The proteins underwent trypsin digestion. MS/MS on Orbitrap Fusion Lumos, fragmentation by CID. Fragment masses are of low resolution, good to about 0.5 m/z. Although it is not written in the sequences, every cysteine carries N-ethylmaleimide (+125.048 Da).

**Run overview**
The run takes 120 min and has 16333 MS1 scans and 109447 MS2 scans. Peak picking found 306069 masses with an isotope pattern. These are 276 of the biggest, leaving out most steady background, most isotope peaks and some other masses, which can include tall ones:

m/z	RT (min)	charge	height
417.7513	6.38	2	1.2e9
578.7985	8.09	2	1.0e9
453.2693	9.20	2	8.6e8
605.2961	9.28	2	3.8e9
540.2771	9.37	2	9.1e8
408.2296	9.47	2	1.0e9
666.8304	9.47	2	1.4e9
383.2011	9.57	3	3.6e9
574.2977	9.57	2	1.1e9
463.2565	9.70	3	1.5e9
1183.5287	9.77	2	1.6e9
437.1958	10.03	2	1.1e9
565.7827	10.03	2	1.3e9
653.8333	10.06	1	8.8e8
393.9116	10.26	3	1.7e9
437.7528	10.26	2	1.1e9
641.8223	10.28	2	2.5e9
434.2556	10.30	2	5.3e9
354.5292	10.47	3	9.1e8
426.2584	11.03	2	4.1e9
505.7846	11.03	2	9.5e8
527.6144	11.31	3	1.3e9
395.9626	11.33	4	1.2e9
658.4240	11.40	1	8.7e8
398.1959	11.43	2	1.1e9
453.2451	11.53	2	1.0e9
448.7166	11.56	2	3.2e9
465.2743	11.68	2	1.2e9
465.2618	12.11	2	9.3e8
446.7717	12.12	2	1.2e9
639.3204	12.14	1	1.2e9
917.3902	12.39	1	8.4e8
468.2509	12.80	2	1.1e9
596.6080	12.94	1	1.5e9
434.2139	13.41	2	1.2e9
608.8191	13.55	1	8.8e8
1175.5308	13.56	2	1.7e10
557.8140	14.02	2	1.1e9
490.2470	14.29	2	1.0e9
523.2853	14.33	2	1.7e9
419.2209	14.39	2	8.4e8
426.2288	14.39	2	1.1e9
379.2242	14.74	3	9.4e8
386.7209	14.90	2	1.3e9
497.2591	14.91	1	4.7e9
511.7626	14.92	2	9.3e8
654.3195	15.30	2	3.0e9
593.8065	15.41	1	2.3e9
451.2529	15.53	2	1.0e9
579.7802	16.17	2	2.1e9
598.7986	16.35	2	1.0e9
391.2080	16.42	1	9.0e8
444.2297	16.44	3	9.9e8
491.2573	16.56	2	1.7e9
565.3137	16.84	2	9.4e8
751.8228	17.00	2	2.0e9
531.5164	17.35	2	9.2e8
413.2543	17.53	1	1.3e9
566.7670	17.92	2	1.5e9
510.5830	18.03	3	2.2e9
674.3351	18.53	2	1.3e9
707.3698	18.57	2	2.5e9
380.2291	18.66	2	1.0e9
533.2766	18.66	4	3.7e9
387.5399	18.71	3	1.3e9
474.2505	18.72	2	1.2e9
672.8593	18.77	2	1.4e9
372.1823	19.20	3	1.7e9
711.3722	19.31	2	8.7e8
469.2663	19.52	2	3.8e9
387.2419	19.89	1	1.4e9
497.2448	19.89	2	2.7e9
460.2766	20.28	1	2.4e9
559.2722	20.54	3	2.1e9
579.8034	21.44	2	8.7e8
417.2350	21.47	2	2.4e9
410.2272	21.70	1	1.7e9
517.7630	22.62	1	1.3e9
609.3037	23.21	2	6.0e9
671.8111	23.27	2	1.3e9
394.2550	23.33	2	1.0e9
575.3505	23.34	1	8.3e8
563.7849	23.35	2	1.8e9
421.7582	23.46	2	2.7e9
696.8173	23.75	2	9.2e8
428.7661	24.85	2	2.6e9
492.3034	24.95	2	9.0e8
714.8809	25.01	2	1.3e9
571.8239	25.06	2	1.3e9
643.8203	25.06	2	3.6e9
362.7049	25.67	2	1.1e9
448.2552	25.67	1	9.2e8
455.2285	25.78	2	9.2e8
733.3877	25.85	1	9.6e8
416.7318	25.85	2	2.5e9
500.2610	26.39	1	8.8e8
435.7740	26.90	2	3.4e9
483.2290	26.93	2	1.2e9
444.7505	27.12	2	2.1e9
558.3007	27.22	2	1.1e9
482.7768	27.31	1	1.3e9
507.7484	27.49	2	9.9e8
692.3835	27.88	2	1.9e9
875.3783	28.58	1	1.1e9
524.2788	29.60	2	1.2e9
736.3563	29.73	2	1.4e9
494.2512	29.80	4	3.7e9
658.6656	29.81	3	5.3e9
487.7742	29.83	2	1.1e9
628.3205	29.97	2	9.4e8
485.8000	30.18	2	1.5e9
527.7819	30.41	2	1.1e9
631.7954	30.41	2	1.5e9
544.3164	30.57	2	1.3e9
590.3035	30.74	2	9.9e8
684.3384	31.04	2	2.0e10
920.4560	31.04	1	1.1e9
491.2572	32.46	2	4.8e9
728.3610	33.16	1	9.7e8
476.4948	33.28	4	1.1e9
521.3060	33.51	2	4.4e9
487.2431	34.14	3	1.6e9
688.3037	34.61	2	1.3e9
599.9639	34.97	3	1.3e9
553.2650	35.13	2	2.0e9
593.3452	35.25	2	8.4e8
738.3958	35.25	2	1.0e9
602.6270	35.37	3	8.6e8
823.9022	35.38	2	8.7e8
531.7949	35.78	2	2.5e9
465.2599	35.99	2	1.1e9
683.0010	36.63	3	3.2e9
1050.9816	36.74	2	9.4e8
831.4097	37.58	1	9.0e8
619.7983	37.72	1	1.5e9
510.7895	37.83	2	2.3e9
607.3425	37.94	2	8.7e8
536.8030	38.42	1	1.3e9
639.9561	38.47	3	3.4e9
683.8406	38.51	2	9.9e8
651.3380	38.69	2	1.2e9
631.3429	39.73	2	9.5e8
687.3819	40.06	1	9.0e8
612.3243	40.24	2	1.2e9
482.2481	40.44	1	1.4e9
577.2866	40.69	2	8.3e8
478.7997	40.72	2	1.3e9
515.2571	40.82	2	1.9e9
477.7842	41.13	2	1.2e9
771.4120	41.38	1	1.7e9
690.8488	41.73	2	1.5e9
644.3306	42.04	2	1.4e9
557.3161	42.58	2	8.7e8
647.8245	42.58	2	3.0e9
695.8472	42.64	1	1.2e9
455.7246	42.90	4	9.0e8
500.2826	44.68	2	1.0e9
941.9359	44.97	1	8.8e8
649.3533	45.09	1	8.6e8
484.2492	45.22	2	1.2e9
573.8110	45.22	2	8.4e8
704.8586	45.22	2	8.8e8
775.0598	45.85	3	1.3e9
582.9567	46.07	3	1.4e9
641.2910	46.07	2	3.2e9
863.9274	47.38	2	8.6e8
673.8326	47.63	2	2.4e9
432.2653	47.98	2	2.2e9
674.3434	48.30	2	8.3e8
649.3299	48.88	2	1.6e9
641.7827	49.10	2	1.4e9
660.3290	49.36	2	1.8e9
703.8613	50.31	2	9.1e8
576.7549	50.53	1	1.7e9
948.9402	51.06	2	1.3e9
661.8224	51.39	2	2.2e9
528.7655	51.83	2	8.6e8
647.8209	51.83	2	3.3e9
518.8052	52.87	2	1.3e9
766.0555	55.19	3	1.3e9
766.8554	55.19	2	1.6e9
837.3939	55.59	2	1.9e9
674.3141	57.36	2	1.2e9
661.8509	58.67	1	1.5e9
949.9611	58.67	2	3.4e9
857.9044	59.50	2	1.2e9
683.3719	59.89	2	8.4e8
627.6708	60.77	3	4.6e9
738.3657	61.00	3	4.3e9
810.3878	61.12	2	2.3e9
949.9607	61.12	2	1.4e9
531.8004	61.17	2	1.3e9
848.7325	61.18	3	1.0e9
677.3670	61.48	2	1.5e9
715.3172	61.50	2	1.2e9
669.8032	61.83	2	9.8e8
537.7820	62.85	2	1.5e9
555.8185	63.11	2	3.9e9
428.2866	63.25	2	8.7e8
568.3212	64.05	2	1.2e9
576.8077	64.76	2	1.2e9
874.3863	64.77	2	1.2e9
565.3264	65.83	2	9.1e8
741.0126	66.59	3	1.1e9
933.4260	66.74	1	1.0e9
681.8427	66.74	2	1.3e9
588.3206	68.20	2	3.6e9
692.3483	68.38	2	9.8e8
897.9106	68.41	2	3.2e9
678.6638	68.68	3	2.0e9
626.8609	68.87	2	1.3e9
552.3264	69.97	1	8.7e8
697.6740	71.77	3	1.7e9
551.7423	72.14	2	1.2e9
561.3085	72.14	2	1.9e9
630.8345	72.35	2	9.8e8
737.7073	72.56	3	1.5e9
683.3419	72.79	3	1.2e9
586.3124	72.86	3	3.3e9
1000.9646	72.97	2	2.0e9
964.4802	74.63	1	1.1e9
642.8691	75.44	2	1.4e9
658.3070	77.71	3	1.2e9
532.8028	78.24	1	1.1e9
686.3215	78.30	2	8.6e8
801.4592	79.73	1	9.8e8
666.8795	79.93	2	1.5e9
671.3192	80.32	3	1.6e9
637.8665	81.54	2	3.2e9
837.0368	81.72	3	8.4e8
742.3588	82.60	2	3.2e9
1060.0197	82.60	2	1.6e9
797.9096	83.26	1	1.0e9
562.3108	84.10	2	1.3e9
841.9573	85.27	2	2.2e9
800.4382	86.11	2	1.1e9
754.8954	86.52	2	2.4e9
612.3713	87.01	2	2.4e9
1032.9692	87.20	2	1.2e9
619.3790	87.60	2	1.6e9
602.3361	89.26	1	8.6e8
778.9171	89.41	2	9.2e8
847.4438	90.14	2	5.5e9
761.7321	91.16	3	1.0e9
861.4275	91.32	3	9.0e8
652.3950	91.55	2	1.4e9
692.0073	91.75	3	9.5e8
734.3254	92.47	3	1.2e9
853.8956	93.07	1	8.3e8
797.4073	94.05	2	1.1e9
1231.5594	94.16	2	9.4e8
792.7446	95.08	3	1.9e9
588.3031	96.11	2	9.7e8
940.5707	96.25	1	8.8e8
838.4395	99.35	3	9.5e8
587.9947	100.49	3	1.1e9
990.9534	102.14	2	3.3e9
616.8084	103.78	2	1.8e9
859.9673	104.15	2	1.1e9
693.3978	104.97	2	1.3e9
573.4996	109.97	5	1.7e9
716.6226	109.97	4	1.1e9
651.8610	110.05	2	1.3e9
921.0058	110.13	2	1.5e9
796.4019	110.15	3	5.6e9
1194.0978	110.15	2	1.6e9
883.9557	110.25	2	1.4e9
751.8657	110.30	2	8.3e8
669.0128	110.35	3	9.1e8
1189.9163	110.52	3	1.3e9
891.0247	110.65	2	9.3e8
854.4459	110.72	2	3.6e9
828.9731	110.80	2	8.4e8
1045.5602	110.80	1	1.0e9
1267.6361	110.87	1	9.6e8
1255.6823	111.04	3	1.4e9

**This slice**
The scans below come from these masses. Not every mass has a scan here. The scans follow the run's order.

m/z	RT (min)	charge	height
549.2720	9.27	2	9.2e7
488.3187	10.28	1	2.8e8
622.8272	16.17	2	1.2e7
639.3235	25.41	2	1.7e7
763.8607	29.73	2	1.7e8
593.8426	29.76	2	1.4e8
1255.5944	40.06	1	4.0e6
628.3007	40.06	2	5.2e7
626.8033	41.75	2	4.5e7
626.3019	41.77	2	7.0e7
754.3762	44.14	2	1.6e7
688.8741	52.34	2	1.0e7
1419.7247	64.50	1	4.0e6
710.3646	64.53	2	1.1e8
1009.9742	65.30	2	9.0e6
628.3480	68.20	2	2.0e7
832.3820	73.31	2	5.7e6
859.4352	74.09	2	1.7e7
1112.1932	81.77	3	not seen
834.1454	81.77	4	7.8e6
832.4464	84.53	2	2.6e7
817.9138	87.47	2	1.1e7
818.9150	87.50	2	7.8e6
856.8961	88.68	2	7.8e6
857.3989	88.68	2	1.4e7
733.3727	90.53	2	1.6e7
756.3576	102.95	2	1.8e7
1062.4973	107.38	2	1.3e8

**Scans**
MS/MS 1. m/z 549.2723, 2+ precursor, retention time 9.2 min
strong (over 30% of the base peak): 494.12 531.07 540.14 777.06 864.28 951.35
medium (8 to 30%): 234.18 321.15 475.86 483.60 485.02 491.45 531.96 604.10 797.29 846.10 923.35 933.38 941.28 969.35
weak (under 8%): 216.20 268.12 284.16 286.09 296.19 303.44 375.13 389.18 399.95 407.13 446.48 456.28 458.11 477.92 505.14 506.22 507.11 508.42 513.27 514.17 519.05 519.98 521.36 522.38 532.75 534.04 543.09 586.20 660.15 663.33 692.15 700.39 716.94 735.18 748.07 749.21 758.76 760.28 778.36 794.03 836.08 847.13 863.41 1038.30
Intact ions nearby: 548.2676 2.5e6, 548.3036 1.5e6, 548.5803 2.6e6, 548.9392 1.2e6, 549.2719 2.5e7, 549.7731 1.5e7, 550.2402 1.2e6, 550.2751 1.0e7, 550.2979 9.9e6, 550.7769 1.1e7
Possible peptides:
* RSYSPWSSK (firm)
Explained peaks: precursor-H2O(2+) = 540.14; b6 = 777.06; b7 = 864.28; b8 = 951.35; b4 = 494.12; y3 = 321.15; y5 = 604.10; y2 = 234.18; b8-H2O = 933.38; y8 = 941.28; y8-H2O or a8 = 923.35; y4 = 507.11; b6-NH3 = 760.28; b3 = 407.13; y5-H2O = 586.20

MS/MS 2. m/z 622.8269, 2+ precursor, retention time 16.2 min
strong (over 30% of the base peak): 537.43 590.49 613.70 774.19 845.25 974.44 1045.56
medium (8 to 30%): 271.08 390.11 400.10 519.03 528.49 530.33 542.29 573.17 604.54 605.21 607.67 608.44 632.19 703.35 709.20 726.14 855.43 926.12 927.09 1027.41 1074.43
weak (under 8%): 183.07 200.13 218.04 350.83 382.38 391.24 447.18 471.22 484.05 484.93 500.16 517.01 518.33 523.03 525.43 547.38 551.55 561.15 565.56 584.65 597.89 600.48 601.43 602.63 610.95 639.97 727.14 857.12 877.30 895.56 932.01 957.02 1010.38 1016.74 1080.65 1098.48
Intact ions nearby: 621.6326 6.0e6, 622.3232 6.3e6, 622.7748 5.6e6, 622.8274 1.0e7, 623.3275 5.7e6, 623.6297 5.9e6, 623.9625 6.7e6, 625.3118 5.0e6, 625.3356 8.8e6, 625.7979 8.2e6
Possible peptides:
* AQAEAAAIEATAK (firm)
Explained peaks: y11 = 1045.56; precursor-H2O(2+) = 613.70; y9 = 845.25; y8 = 774.19; y10 = 974.44; b6 = 542.29; y7 = 703.35; y5 = 519.03; y6 = 632.19; b8-NH3 = 709.20; b8 = 726.14; b3 = 271.08; y4 = 390.11; b9 = 855.43; b11 = 1027.41; b4 = 400.10; b8 M+1 = 727.14; b11-NH3 = 1010.38; b2-NH3 = 183.07; b12 = 1098.48; b5 = 471.22; y2 = 218.04

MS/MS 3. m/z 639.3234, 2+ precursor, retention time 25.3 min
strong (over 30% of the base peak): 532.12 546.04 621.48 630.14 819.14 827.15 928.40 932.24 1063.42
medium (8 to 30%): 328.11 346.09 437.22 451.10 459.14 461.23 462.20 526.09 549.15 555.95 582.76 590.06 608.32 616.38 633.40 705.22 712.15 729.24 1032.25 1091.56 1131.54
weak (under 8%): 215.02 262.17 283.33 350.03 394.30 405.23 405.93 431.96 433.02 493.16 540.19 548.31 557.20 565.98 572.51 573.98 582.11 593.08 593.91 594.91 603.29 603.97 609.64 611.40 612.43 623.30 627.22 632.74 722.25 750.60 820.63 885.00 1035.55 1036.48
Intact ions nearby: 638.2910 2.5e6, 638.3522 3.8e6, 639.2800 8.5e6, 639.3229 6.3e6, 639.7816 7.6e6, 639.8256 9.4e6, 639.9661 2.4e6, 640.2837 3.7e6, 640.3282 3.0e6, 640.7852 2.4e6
Possible peptides:
* ITMINDESQVK (firm)
Explained peaks: y7 = 819.14; precursor-H2O(2+) = 630.14; y9 = 1063.42; y9(2+) = 532.12; y8 = 932.24; b3-H2O = 328.11; b10 = 1131.54; y6 = 705.22; y10(2+) = 582.76; b4 = 459.14; y5 = 590.06; b9 = 1032.25; b3 = 346.09; y4 = 461.23; b2 = 215.02

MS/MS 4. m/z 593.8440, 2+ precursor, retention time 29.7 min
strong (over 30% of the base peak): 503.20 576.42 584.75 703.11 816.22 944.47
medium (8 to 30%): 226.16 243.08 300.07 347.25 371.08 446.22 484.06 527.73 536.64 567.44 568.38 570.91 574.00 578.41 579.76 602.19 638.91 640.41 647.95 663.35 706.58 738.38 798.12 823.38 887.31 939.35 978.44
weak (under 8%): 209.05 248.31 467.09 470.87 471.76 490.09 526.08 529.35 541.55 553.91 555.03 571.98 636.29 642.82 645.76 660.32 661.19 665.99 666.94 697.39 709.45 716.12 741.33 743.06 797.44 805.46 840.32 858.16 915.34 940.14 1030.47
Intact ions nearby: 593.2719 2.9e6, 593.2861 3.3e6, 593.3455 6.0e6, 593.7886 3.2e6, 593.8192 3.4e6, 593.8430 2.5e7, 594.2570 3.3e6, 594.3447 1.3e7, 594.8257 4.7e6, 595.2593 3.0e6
Possible peptides:
* NQGALTVGVVTK (firm)
Explained peaks: y10 = 944.47; precursor-H2O(2+) = 584.75; y7 = 703.11; y8 = 816.22; y5 = 503.20; b4 = 371.08; y3 = 347.25; y4 = 446.22; b5 = 484.06; y11(2+) = 536.64; b2 = 243.08; y9 = 887.31; y6 = 602.19; b2-NH3 = 226.16; b9-NH3 = 823.38; b3 = 300.07; b10 = 939.35; b9 = 840.32; b5-NH3 = 467.09; b8 = 741.33

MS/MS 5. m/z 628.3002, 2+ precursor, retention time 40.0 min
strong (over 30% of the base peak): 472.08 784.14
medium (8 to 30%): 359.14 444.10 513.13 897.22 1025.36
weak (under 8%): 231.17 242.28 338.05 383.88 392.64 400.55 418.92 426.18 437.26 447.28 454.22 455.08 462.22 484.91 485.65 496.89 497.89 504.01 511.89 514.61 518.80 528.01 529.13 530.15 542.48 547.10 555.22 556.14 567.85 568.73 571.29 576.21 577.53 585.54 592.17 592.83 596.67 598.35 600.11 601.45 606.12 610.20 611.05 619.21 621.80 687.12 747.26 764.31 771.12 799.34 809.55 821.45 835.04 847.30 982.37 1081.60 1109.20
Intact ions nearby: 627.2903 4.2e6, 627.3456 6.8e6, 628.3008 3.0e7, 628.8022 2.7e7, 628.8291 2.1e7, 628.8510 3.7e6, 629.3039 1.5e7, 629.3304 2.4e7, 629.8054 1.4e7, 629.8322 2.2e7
Possible peptides:
* TEQIPSDFYR (firm)
Explained peaks: y6 = 784.14; b4 = 472.08; y8(2+) = 513.13; b3 = 359.14; y7 = 897.22; a4 = 444.10; y8 = 1025.36; precursor-H2O(2+) = 619.21; y4 = 600.11; b4-H2O = 454.22; y3 = 484.91; y9-H2O(2+) = 568.73; y2 = 338.05; y6(2+) = 392.64; b7 = 771.12

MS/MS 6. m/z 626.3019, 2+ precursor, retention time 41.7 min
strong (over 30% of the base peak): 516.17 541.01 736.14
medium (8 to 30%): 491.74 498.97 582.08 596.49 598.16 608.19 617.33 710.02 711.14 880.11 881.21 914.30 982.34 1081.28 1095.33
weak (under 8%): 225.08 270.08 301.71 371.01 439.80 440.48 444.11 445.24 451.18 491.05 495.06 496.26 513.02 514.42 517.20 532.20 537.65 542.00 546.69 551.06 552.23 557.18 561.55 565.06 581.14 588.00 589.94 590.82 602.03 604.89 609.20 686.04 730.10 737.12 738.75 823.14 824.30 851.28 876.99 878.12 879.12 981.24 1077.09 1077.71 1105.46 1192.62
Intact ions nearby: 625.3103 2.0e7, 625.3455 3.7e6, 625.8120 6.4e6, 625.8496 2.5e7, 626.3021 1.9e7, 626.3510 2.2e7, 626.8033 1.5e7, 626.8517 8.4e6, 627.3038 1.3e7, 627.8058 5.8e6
Possible peptides:
* RLMDIGCYR (firm)
Explained peaks: y5 = 736.14; b4 = 516.17; precursor-H2O(2+) = 617.33; y7 = 982.34; y7(2+) = 491.74; b7 = 914.30; y8 = 1095.33; b4 M+1 = 517.20; y5 M+1 = 737.12; y6 = 851.28; b2 = 270.08

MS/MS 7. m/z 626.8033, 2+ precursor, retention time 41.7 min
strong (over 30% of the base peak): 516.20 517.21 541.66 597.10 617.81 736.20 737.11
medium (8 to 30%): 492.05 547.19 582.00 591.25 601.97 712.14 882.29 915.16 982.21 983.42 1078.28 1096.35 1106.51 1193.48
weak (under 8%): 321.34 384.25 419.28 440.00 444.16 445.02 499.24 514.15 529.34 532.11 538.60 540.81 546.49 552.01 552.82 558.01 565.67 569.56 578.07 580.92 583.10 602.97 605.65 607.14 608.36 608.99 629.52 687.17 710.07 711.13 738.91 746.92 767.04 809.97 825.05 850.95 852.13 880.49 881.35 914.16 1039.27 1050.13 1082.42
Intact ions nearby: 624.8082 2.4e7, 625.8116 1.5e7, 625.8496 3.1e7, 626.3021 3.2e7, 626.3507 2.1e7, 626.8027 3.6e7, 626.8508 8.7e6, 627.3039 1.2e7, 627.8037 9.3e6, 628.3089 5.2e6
Possible peptides:
* RLMDIGCYR selected as M+1 (good)
Explained peaks: b4 = 516.20; y5 = 736.20; y7(2+) = 492.05; y8-NH3 = 1078.28; y7 = 982.21; b4-NH3 = 499.24

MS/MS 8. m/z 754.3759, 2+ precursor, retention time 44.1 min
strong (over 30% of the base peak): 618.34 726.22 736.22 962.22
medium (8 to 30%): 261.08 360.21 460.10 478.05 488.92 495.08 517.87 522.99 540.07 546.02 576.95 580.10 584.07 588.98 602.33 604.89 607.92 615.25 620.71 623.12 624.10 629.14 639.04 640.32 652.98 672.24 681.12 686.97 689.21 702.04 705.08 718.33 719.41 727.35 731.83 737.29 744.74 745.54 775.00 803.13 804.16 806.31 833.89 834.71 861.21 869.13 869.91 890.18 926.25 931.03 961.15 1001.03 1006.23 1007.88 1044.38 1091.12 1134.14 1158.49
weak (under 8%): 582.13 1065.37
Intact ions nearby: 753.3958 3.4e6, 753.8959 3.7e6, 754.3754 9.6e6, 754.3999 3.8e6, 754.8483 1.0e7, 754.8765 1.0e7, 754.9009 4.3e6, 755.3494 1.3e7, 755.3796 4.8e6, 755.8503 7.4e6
Possible peptides:
* SYVNLQNSIENAR (good)
Explained peaks: y7 = 803.13; y8 = 931.03; y5-H2O = 584.07; y4 = 488.92; y11(2+) = 629.14; b5 = 576.95; y6 = 689.21; y10 = 1158.49; b6 = 705.08; y9 = 1044.38

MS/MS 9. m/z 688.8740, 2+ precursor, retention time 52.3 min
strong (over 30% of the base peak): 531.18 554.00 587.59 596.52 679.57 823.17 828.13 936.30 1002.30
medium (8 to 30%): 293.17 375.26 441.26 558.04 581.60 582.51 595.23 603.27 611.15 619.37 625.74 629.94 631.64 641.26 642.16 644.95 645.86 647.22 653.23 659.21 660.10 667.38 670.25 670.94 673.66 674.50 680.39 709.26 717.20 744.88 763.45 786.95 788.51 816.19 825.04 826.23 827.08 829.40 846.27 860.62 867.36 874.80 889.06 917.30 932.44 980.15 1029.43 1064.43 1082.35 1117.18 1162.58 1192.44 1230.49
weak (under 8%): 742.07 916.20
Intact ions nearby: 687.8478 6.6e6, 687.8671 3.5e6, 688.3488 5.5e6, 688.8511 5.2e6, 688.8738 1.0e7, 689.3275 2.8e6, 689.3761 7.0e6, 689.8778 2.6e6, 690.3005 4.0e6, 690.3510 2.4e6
Possible peptides:
* IAQQLYEGVDIK (firm)
Explained peaks: y7 = 823.17; y5 = 531.18; y10(2+) = 596.52; precursor-H2O(2+) = 679.57; b9 = 1002.30; b7-H2O = 828.13; y8 = 936.30; b5 = 554.00; y6 = 660.10; y3 = 375.26; b7 = 846.27; b11 = 1230.49; y9 = 1064.43; b4 = 441.26; b6 = 717.20; y10 = 1192.44

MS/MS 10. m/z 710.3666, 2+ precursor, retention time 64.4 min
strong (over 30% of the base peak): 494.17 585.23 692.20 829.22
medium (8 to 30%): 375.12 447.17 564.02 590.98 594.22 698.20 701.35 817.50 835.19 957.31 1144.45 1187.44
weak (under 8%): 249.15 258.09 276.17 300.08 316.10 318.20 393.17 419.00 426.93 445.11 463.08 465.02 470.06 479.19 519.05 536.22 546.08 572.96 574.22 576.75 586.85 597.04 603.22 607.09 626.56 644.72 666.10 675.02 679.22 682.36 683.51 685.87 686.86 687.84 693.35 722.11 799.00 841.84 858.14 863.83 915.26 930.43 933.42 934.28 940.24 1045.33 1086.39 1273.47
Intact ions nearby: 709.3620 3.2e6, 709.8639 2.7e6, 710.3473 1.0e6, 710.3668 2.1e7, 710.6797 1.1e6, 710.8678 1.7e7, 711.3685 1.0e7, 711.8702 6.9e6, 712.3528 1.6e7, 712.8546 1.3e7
Possible peptides:
* MTTEQMLPIVEK (firm)
Explained peaks: y5 = 585.23; y7 = 829.22; y6 = 698.20; y8 = 957.31; b7 = 835.19; precursor-H2O(2+) = 701.35; y10(2+) = 594.22; b5 = 590.98; b10 = 1144.45; y10 = 1187.44; y3 = 375.12; b9 = 1045.33; b6 = 722.11; b4 = 463.08; y9 = 1086.39; b11 = 1273.47; y11(2+) = 644.72; b3-H2O = 316.10; b4-H2O = 445.11; y8(2+) = 479.19; b8-NH3 = 915.26

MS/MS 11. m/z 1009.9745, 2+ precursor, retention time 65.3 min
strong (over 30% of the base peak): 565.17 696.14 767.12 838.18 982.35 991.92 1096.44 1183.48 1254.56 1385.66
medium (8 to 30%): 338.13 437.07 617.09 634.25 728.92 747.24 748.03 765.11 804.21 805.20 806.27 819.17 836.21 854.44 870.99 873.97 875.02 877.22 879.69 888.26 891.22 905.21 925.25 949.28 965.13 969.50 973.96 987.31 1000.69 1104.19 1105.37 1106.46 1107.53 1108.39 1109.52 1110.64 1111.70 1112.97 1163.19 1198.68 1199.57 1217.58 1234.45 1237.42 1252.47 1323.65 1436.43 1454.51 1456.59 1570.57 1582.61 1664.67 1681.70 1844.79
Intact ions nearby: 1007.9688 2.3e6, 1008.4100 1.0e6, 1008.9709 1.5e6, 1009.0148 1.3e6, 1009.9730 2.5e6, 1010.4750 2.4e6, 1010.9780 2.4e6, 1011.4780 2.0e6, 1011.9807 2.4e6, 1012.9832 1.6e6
Possible peptides:
* FLSTNAMASNGSAAMQVYR (firm)
Explained peaks: y11 = 1183.48; y12 = 1254.56; y9 = 982.35; y13 = 1385.66; y6 = 767.12; y5 = 696.14; y4 = 565.17; y10 = 1096.44; y7 = 838.18; y17(2+) = 879.69; y14 = 1456.59; b8 = 836.21; y3 = 437.07; y8 = 925.25; y15 = 1570.57; b13-H2O = 1234.45; precursor-H2O(2+) = 1000.69; b14 = 1323.65; b18 = 1844.79; b7-H2O = 747.24; y2 = 338.13; b15 = 1454.51; b6 = 634.25; y14(2+) = 728.92; b17-NH3 = 1664.67; b17 = 1681.70; b15-H2O = 1436.43; b8-NH3 = 819.17; b6-NH3 = 617.09; b9-H2O = 905.21; b7 = 765.11; b16 = 1582.61; y12-NH3 = 1237.42; b13 = 1252.47

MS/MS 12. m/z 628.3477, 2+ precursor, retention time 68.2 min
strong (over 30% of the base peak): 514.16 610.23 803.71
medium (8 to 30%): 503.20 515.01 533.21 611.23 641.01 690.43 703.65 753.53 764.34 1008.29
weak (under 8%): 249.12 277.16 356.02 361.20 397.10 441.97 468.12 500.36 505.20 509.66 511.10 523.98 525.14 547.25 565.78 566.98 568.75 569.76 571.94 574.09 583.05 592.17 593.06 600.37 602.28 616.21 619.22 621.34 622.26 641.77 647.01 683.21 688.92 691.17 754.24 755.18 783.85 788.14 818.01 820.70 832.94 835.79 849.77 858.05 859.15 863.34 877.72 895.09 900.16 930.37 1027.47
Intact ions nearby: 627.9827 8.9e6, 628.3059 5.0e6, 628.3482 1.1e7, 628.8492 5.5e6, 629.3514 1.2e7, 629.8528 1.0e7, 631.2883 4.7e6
Possible peptides:
* DLPAAVQEAITK (firm)
Explained peaks: y10(2+) = 514.16; b10 = 1008.29; b9 = 895.09; b6 = 566.98; y7 = 788.14; y10 = 1027.47; b5 = 468.12; b4 = 397.10; y9 = 930.37

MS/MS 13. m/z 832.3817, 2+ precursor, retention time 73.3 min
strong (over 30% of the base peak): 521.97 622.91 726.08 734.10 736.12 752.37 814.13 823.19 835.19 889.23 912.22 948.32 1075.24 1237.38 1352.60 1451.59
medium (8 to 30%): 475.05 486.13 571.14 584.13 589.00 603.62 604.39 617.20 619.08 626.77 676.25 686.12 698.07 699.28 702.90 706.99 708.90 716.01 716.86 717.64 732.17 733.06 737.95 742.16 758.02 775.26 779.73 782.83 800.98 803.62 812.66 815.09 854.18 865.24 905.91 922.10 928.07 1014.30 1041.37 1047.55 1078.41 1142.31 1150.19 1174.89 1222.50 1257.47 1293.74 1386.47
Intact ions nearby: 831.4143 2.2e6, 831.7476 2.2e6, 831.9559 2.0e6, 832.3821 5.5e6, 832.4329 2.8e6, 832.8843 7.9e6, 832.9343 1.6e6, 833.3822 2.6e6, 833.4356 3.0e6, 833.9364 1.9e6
Possible peptides:
* VIVDSCGELTDEMK (firm)
Explained peaks: y12(2+) = 726.08; y12 = 1451.59; y11 = 1352.60; y6 = 736.12; y5 = 622.91; y10 = 1237.38; y4 = 521.97; precursor-H2O(2+) = 823.19; y9 = 1150.19; y8 = 922.10; b9 = 1041.37; b8 = 928.07; b10 = 1142.31; y13(2+) = 782.83; y7 = 865.24; b12 = 1386.47; b6 = 742.16; b11 = 1257.47; y10(2+) = 619.08; a5 = 486.13

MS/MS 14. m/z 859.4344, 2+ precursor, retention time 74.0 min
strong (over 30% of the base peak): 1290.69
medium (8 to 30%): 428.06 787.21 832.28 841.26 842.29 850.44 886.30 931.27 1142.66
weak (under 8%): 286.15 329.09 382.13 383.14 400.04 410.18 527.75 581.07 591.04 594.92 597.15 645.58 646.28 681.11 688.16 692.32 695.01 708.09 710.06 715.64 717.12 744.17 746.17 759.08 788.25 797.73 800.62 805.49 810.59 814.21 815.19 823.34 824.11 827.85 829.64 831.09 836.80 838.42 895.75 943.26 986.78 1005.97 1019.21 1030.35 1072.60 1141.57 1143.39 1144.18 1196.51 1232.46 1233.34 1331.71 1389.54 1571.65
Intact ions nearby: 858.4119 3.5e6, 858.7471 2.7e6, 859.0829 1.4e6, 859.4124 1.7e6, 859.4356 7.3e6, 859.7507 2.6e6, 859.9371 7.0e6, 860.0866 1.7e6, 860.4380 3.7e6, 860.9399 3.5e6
Possible peptides:
* AAGEVPYVVGEIEAGEK (firm)
Explained peaks: y12 = 1290.69; y8 = 832.28; y9 = 931.27; b8 = 787.21; b9 = 886.30; b5 = 428.06; precursor-H2O(2+) = 850.44; b5-H2O = 410.18; y6 = 646.28; y13 = 1389.54; y8-H2O = 814.21; y10 = 1030.35; b10 = 943.26; a5 = 400.04; b16 = 1571.65; b7 = 688.16; b4 = 329.09; y11(2+) = 597.15

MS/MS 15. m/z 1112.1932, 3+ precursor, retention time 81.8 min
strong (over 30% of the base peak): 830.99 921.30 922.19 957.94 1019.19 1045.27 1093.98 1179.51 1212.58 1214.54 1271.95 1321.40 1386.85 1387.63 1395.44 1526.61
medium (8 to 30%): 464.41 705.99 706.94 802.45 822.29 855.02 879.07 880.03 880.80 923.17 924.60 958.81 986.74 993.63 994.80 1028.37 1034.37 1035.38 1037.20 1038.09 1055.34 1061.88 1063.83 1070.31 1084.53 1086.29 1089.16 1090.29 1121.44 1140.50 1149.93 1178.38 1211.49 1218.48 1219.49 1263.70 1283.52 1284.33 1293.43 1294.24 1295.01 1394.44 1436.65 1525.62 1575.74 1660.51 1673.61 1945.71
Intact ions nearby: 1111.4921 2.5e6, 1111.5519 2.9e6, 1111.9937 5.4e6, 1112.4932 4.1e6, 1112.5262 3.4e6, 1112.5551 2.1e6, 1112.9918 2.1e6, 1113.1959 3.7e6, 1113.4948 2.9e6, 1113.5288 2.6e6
Possible peptides:
* YDALVMVDESHSAGVVGPTGHGVAEQFNAYGR selected as M+1 (firm)
Explained peaks: y27(2+) = 1386.85; y16(2+) = 830.99; y25(2+) = 1271.95; y26(2+) = 1321.40; y24(2+) = 1214.54; y30(3+) = 1019.19; y28(3+) = 957.94; y11 = 1211.49; y28(2+) = 1436.65; y17(2+) = 880.80; b23(2+) or y23-H2O(2+) = 1140.50; y9 = 1055.34; y23(2+) = 1149.93; y15(2+) = 802.45; b20(2+) = 993.63; b21(2+) = 1061.88; b16 = 1673.61

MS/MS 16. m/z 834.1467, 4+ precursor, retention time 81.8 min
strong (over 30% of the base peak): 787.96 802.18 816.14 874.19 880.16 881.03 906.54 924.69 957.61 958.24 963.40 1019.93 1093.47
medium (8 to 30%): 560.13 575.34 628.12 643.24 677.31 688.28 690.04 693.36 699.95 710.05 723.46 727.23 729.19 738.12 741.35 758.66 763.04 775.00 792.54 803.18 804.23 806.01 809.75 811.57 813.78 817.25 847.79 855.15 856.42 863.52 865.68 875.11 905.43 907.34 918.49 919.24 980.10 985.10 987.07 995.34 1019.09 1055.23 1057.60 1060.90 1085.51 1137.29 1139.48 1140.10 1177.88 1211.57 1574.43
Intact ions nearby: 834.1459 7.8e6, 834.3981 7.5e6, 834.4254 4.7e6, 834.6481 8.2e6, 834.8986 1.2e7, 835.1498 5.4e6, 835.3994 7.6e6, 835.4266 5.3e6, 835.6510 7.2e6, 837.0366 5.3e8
Possible peptides:
* YDALVMVDESHSAGVVGPTGHGVAEQFNAYGR (firm)
Explained peaks: b15(2+) = 787.96; y17(2+) = 880.16; y19(2+) or y28(3+) = 958.24; y6 = 727.23; b13(2+) = 710.05; b7 = 792.54; b6 = 693.36; b18-H2O(2+) = 905.43; y11 = 1211.57; b23(2+) = 1140.10

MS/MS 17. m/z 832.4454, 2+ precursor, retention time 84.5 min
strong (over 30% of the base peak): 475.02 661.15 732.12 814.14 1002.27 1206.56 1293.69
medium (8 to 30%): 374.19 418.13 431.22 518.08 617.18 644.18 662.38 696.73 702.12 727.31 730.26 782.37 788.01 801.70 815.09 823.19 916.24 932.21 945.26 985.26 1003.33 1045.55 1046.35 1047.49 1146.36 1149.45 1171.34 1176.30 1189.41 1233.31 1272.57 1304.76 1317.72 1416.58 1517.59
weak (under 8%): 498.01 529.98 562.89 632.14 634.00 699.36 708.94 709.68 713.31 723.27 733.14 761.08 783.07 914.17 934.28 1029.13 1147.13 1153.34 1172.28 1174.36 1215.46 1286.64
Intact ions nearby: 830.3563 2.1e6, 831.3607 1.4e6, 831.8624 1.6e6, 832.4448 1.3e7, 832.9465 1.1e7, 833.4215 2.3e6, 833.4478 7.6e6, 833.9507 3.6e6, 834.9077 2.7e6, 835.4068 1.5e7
Possible peptides:
* TVAVSGFGNVAWGAVTK (firm)
Explained peaks: y7 = 732.12; y13 = 1293.69; y6 = 661.15; y10 = 1002.27; y5 = 475.02; y12 = 1206.56; b10 = 932.21; y14(2+) = 696.73; b12 = 1189.41; y11 = 1149.45; b7-H2O or y6-NH3 = 644.18; b15 = 1416.58; b12-H2O = 1171.34; y9 = 945.26; precursor-H2O(2+) = 823.19; b16 = 1517.59; b11-H2O or y10-NH3 = 985.26; y4 = 418.13; y7 M+1 = 733.14; y15-H2O(2+) = 723.27; a7 = 634.00; b10-H2O = 914.17

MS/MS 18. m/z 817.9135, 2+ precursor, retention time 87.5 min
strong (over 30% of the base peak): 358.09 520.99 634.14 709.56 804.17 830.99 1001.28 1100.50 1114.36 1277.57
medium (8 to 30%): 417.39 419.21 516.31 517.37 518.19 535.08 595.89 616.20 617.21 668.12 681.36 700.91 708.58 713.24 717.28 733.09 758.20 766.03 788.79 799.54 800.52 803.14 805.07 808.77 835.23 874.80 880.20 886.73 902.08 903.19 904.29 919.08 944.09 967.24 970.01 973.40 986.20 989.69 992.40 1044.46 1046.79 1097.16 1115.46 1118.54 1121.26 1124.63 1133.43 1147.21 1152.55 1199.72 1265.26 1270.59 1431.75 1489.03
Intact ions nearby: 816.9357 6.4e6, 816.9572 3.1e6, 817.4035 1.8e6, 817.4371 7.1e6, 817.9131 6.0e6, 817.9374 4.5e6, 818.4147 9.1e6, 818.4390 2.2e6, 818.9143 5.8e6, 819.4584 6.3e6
Possible peptides:
* SNYAVVGLYFYPNK (firm)
Explained peaks: y8 = 1001.28; y4 = 520.99; b10 = 1114.36; b11 = 1277.57; y9 = 1100.50; y3 = 358.09; y6 = 830.99; b8 = 804.17; b6 = 634.14; precursor-H2O(2+) = 808.77; y5 = 668.12; y7 = 944.09; b8 M+1 = 805.07; b6-H2O = 616.20; b5 = 535.08; b9 = 967.24; b10 M+1 = 1115.46; y11 = 1270.59; y12(2+) = 717.28; b5-NH3 = 518.19

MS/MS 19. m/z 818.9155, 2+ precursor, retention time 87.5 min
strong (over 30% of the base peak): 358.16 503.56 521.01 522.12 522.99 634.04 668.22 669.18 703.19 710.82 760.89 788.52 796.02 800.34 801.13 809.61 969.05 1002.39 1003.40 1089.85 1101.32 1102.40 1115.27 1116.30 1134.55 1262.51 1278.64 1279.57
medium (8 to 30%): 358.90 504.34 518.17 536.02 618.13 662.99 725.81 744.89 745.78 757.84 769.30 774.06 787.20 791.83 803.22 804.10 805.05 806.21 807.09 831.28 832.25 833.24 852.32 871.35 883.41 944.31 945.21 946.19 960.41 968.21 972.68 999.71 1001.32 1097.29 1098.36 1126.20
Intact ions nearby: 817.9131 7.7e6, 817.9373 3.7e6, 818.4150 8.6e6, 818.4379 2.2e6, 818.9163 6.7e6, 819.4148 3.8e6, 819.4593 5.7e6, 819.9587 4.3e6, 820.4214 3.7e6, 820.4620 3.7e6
Possible peptides:
* SN[Deamidated]YAVVGLYFYPNK selected as M+1 (good)
Explained peaks: precursor-H2O(2+) = 809.61; b10 = 1115.27; y4 = 521.01; y3 = 358.16; b11 = 1278.64; y5 = 668.22; y7 = 944.31; b9 = 968.21; y6 = 831.28; y8 = 1001.32; b6-NH3 = 618.13; b5-H2O = 518.17; b8-H2O = 787.20; b5 = 536.02; b10-NH3 = 1098.36; b10-H2O = 1097.29

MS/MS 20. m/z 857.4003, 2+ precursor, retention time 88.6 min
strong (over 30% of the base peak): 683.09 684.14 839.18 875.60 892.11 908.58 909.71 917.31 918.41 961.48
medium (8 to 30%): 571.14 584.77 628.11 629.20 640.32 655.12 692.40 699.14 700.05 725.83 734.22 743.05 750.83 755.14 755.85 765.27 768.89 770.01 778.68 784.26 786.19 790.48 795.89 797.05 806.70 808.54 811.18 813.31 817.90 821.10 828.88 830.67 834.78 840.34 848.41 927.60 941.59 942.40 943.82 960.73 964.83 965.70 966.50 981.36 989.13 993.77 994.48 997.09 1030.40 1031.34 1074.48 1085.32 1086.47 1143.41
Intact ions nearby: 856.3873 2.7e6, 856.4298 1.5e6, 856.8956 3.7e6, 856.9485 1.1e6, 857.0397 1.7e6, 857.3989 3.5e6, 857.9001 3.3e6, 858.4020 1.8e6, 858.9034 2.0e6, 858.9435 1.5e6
Possible peptides:
* CTTDHISMAGPWLR selected as M+1 (firm)
Explained peaks: y8 = 917.31; b5 = 683.09; y5 = 628.11; y6 = 699.14; y9 = 1030.40; y4 = 571.14; b9 = 1085.32; y5 M+1 = 629.20; a5 = 655.12

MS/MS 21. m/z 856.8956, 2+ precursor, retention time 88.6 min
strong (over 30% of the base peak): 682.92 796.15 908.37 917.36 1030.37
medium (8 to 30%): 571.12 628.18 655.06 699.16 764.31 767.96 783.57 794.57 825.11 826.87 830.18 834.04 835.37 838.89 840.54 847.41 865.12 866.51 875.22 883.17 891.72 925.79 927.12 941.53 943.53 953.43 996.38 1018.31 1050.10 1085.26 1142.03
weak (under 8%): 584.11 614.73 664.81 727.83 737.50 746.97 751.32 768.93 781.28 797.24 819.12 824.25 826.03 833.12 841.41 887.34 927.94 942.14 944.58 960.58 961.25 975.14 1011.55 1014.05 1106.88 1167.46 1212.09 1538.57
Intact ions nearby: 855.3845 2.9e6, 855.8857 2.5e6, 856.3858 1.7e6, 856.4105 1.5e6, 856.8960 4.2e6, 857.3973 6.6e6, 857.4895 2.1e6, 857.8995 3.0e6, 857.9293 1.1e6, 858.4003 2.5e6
Possible peptides:
* CTTDHISMAGPWLR (firm)
Explained peaks: y8 = 917.36; b5 = 682.92; y9 = 1030.37; b6 = 796.15; y5 = 628.18; y7 = 830.18; y6 = 699.16; a5 = 655.06; b9 = 1085.26; b7 = 883.17; y4 = 571.12; b7-H2O = 865.12; b13 = 1538.57; y10 = 1167.46; y10(2+) = 584.11; b6 M+1 = 797.24

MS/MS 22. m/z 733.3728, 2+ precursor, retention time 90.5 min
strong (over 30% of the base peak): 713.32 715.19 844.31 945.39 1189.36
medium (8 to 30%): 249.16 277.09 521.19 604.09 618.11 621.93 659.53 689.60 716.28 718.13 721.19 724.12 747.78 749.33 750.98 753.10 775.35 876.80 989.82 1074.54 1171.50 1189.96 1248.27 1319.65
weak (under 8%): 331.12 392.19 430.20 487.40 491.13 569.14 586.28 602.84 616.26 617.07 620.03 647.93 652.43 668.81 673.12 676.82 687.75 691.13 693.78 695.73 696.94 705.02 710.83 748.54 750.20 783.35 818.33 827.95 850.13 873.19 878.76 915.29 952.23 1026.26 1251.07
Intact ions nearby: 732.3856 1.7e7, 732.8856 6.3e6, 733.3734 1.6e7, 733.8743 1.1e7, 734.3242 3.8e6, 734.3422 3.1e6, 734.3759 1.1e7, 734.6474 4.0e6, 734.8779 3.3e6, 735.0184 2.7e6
Possible peptides:
* YIDETMPWVLAK (firm)
Explained peaks: y6 = 713.32; y10 = 1189.36; y7 = 844.31; y8 = 945.39; precursor-H2O(2+) = 724.12; b6 = 753.10; a2 = 249.16; b5 = 621.93; y9 = 1074.54; b11 = 1319.65; b2 = 277.09; b10 = 1248.27; b4 = 521.19; b5-H2O = 604.09; y10-H2O = 1171.50; y3 = 331.12; y4 = 430.20; b7 = 850.13; b3 = 392.19; y5 = 616.26

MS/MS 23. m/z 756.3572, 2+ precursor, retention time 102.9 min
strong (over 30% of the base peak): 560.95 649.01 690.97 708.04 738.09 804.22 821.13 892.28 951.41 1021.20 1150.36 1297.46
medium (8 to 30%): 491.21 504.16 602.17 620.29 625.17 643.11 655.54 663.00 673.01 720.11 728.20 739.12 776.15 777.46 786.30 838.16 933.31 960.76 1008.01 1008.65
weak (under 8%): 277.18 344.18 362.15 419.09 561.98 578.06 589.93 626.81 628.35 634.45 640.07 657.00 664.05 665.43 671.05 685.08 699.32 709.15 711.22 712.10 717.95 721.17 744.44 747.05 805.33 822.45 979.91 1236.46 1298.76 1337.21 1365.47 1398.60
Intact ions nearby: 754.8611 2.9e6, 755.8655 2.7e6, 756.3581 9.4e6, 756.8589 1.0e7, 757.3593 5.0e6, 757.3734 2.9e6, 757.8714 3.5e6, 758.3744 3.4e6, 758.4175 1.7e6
Possible peptides:
* ITFEEAIFGCEK (firm)
Explained peaks: y5 = 708.04; y4 = 560.95; y10 = 1297.46; y10(2+) = 649.01; y6 = 821.13; y8 = 1021.20; b7 = 804.22; b8 = 951.41; y7 = 892.28; y9 = 1150.36; y3 = 504.16; b6-H2O = 673.01; b5 = 620.29; b7-H2O = 786.30; b8-H2O = 933.31; b5-H2O = 602.17; b4 = 491.21; a7 = 776.15; y11 = 1398.60; y5 M+1 = 709.15; b10 = 1236.46; y4 M+1 = 561.98; b3 = 362.15; b11 = 1365.47; b7 M+1 = 805.33; b3-H2O = 344.18

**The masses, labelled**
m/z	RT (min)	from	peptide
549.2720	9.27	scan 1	RSYSPWSSK
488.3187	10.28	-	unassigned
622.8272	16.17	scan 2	AQAEAAAIEATAK
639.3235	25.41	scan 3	ITMINDESQVK
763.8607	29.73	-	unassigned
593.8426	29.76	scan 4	NQGALTVGVVTK
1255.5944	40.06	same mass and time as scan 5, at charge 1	TEQIPSDFYR
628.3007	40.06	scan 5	TEQIPSDFYR
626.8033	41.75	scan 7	RLMDIGCYR selected as M+1
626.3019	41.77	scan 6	RLMDIGCYR
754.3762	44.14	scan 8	SYVNLQNSIENAR
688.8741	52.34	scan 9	IAQQLYEGVDIK
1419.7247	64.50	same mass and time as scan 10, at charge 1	MTTEQMLPIVEK
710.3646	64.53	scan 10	MTTEQMLPIVEK
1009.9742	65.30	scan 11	FLSTNAMASNGSAAMQVYR
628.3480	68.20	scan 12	DLPAAVQEAITK
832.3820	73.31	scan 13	VIVDSCGELTDEMK
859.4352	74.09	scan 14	AAGEVPYVVGEIEAGEK
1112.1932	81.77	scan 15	YDALVMVDESHSAGVVGPTGHGVAEQFNAYGR selected as M+1
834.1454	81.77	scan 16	YDALVMVDESHSAGVVGPTGHGVAEQFNAYGR
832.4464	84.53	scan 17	TVAVSGFGNVAWGAVTK
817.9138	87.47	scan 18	SNYAVVGLYFYPNK
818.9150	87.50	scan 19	SN[Deamidated]YAVVGLYFYPNK selected as M+1
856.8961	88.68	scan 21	CTTDHISMAGPWLR
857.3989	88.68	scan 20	CTTDHISMAGPWLR selected as M+1
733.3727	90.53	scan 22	YIDETMPWVLAK
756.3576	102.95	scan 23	ITFEEAIFGCEK
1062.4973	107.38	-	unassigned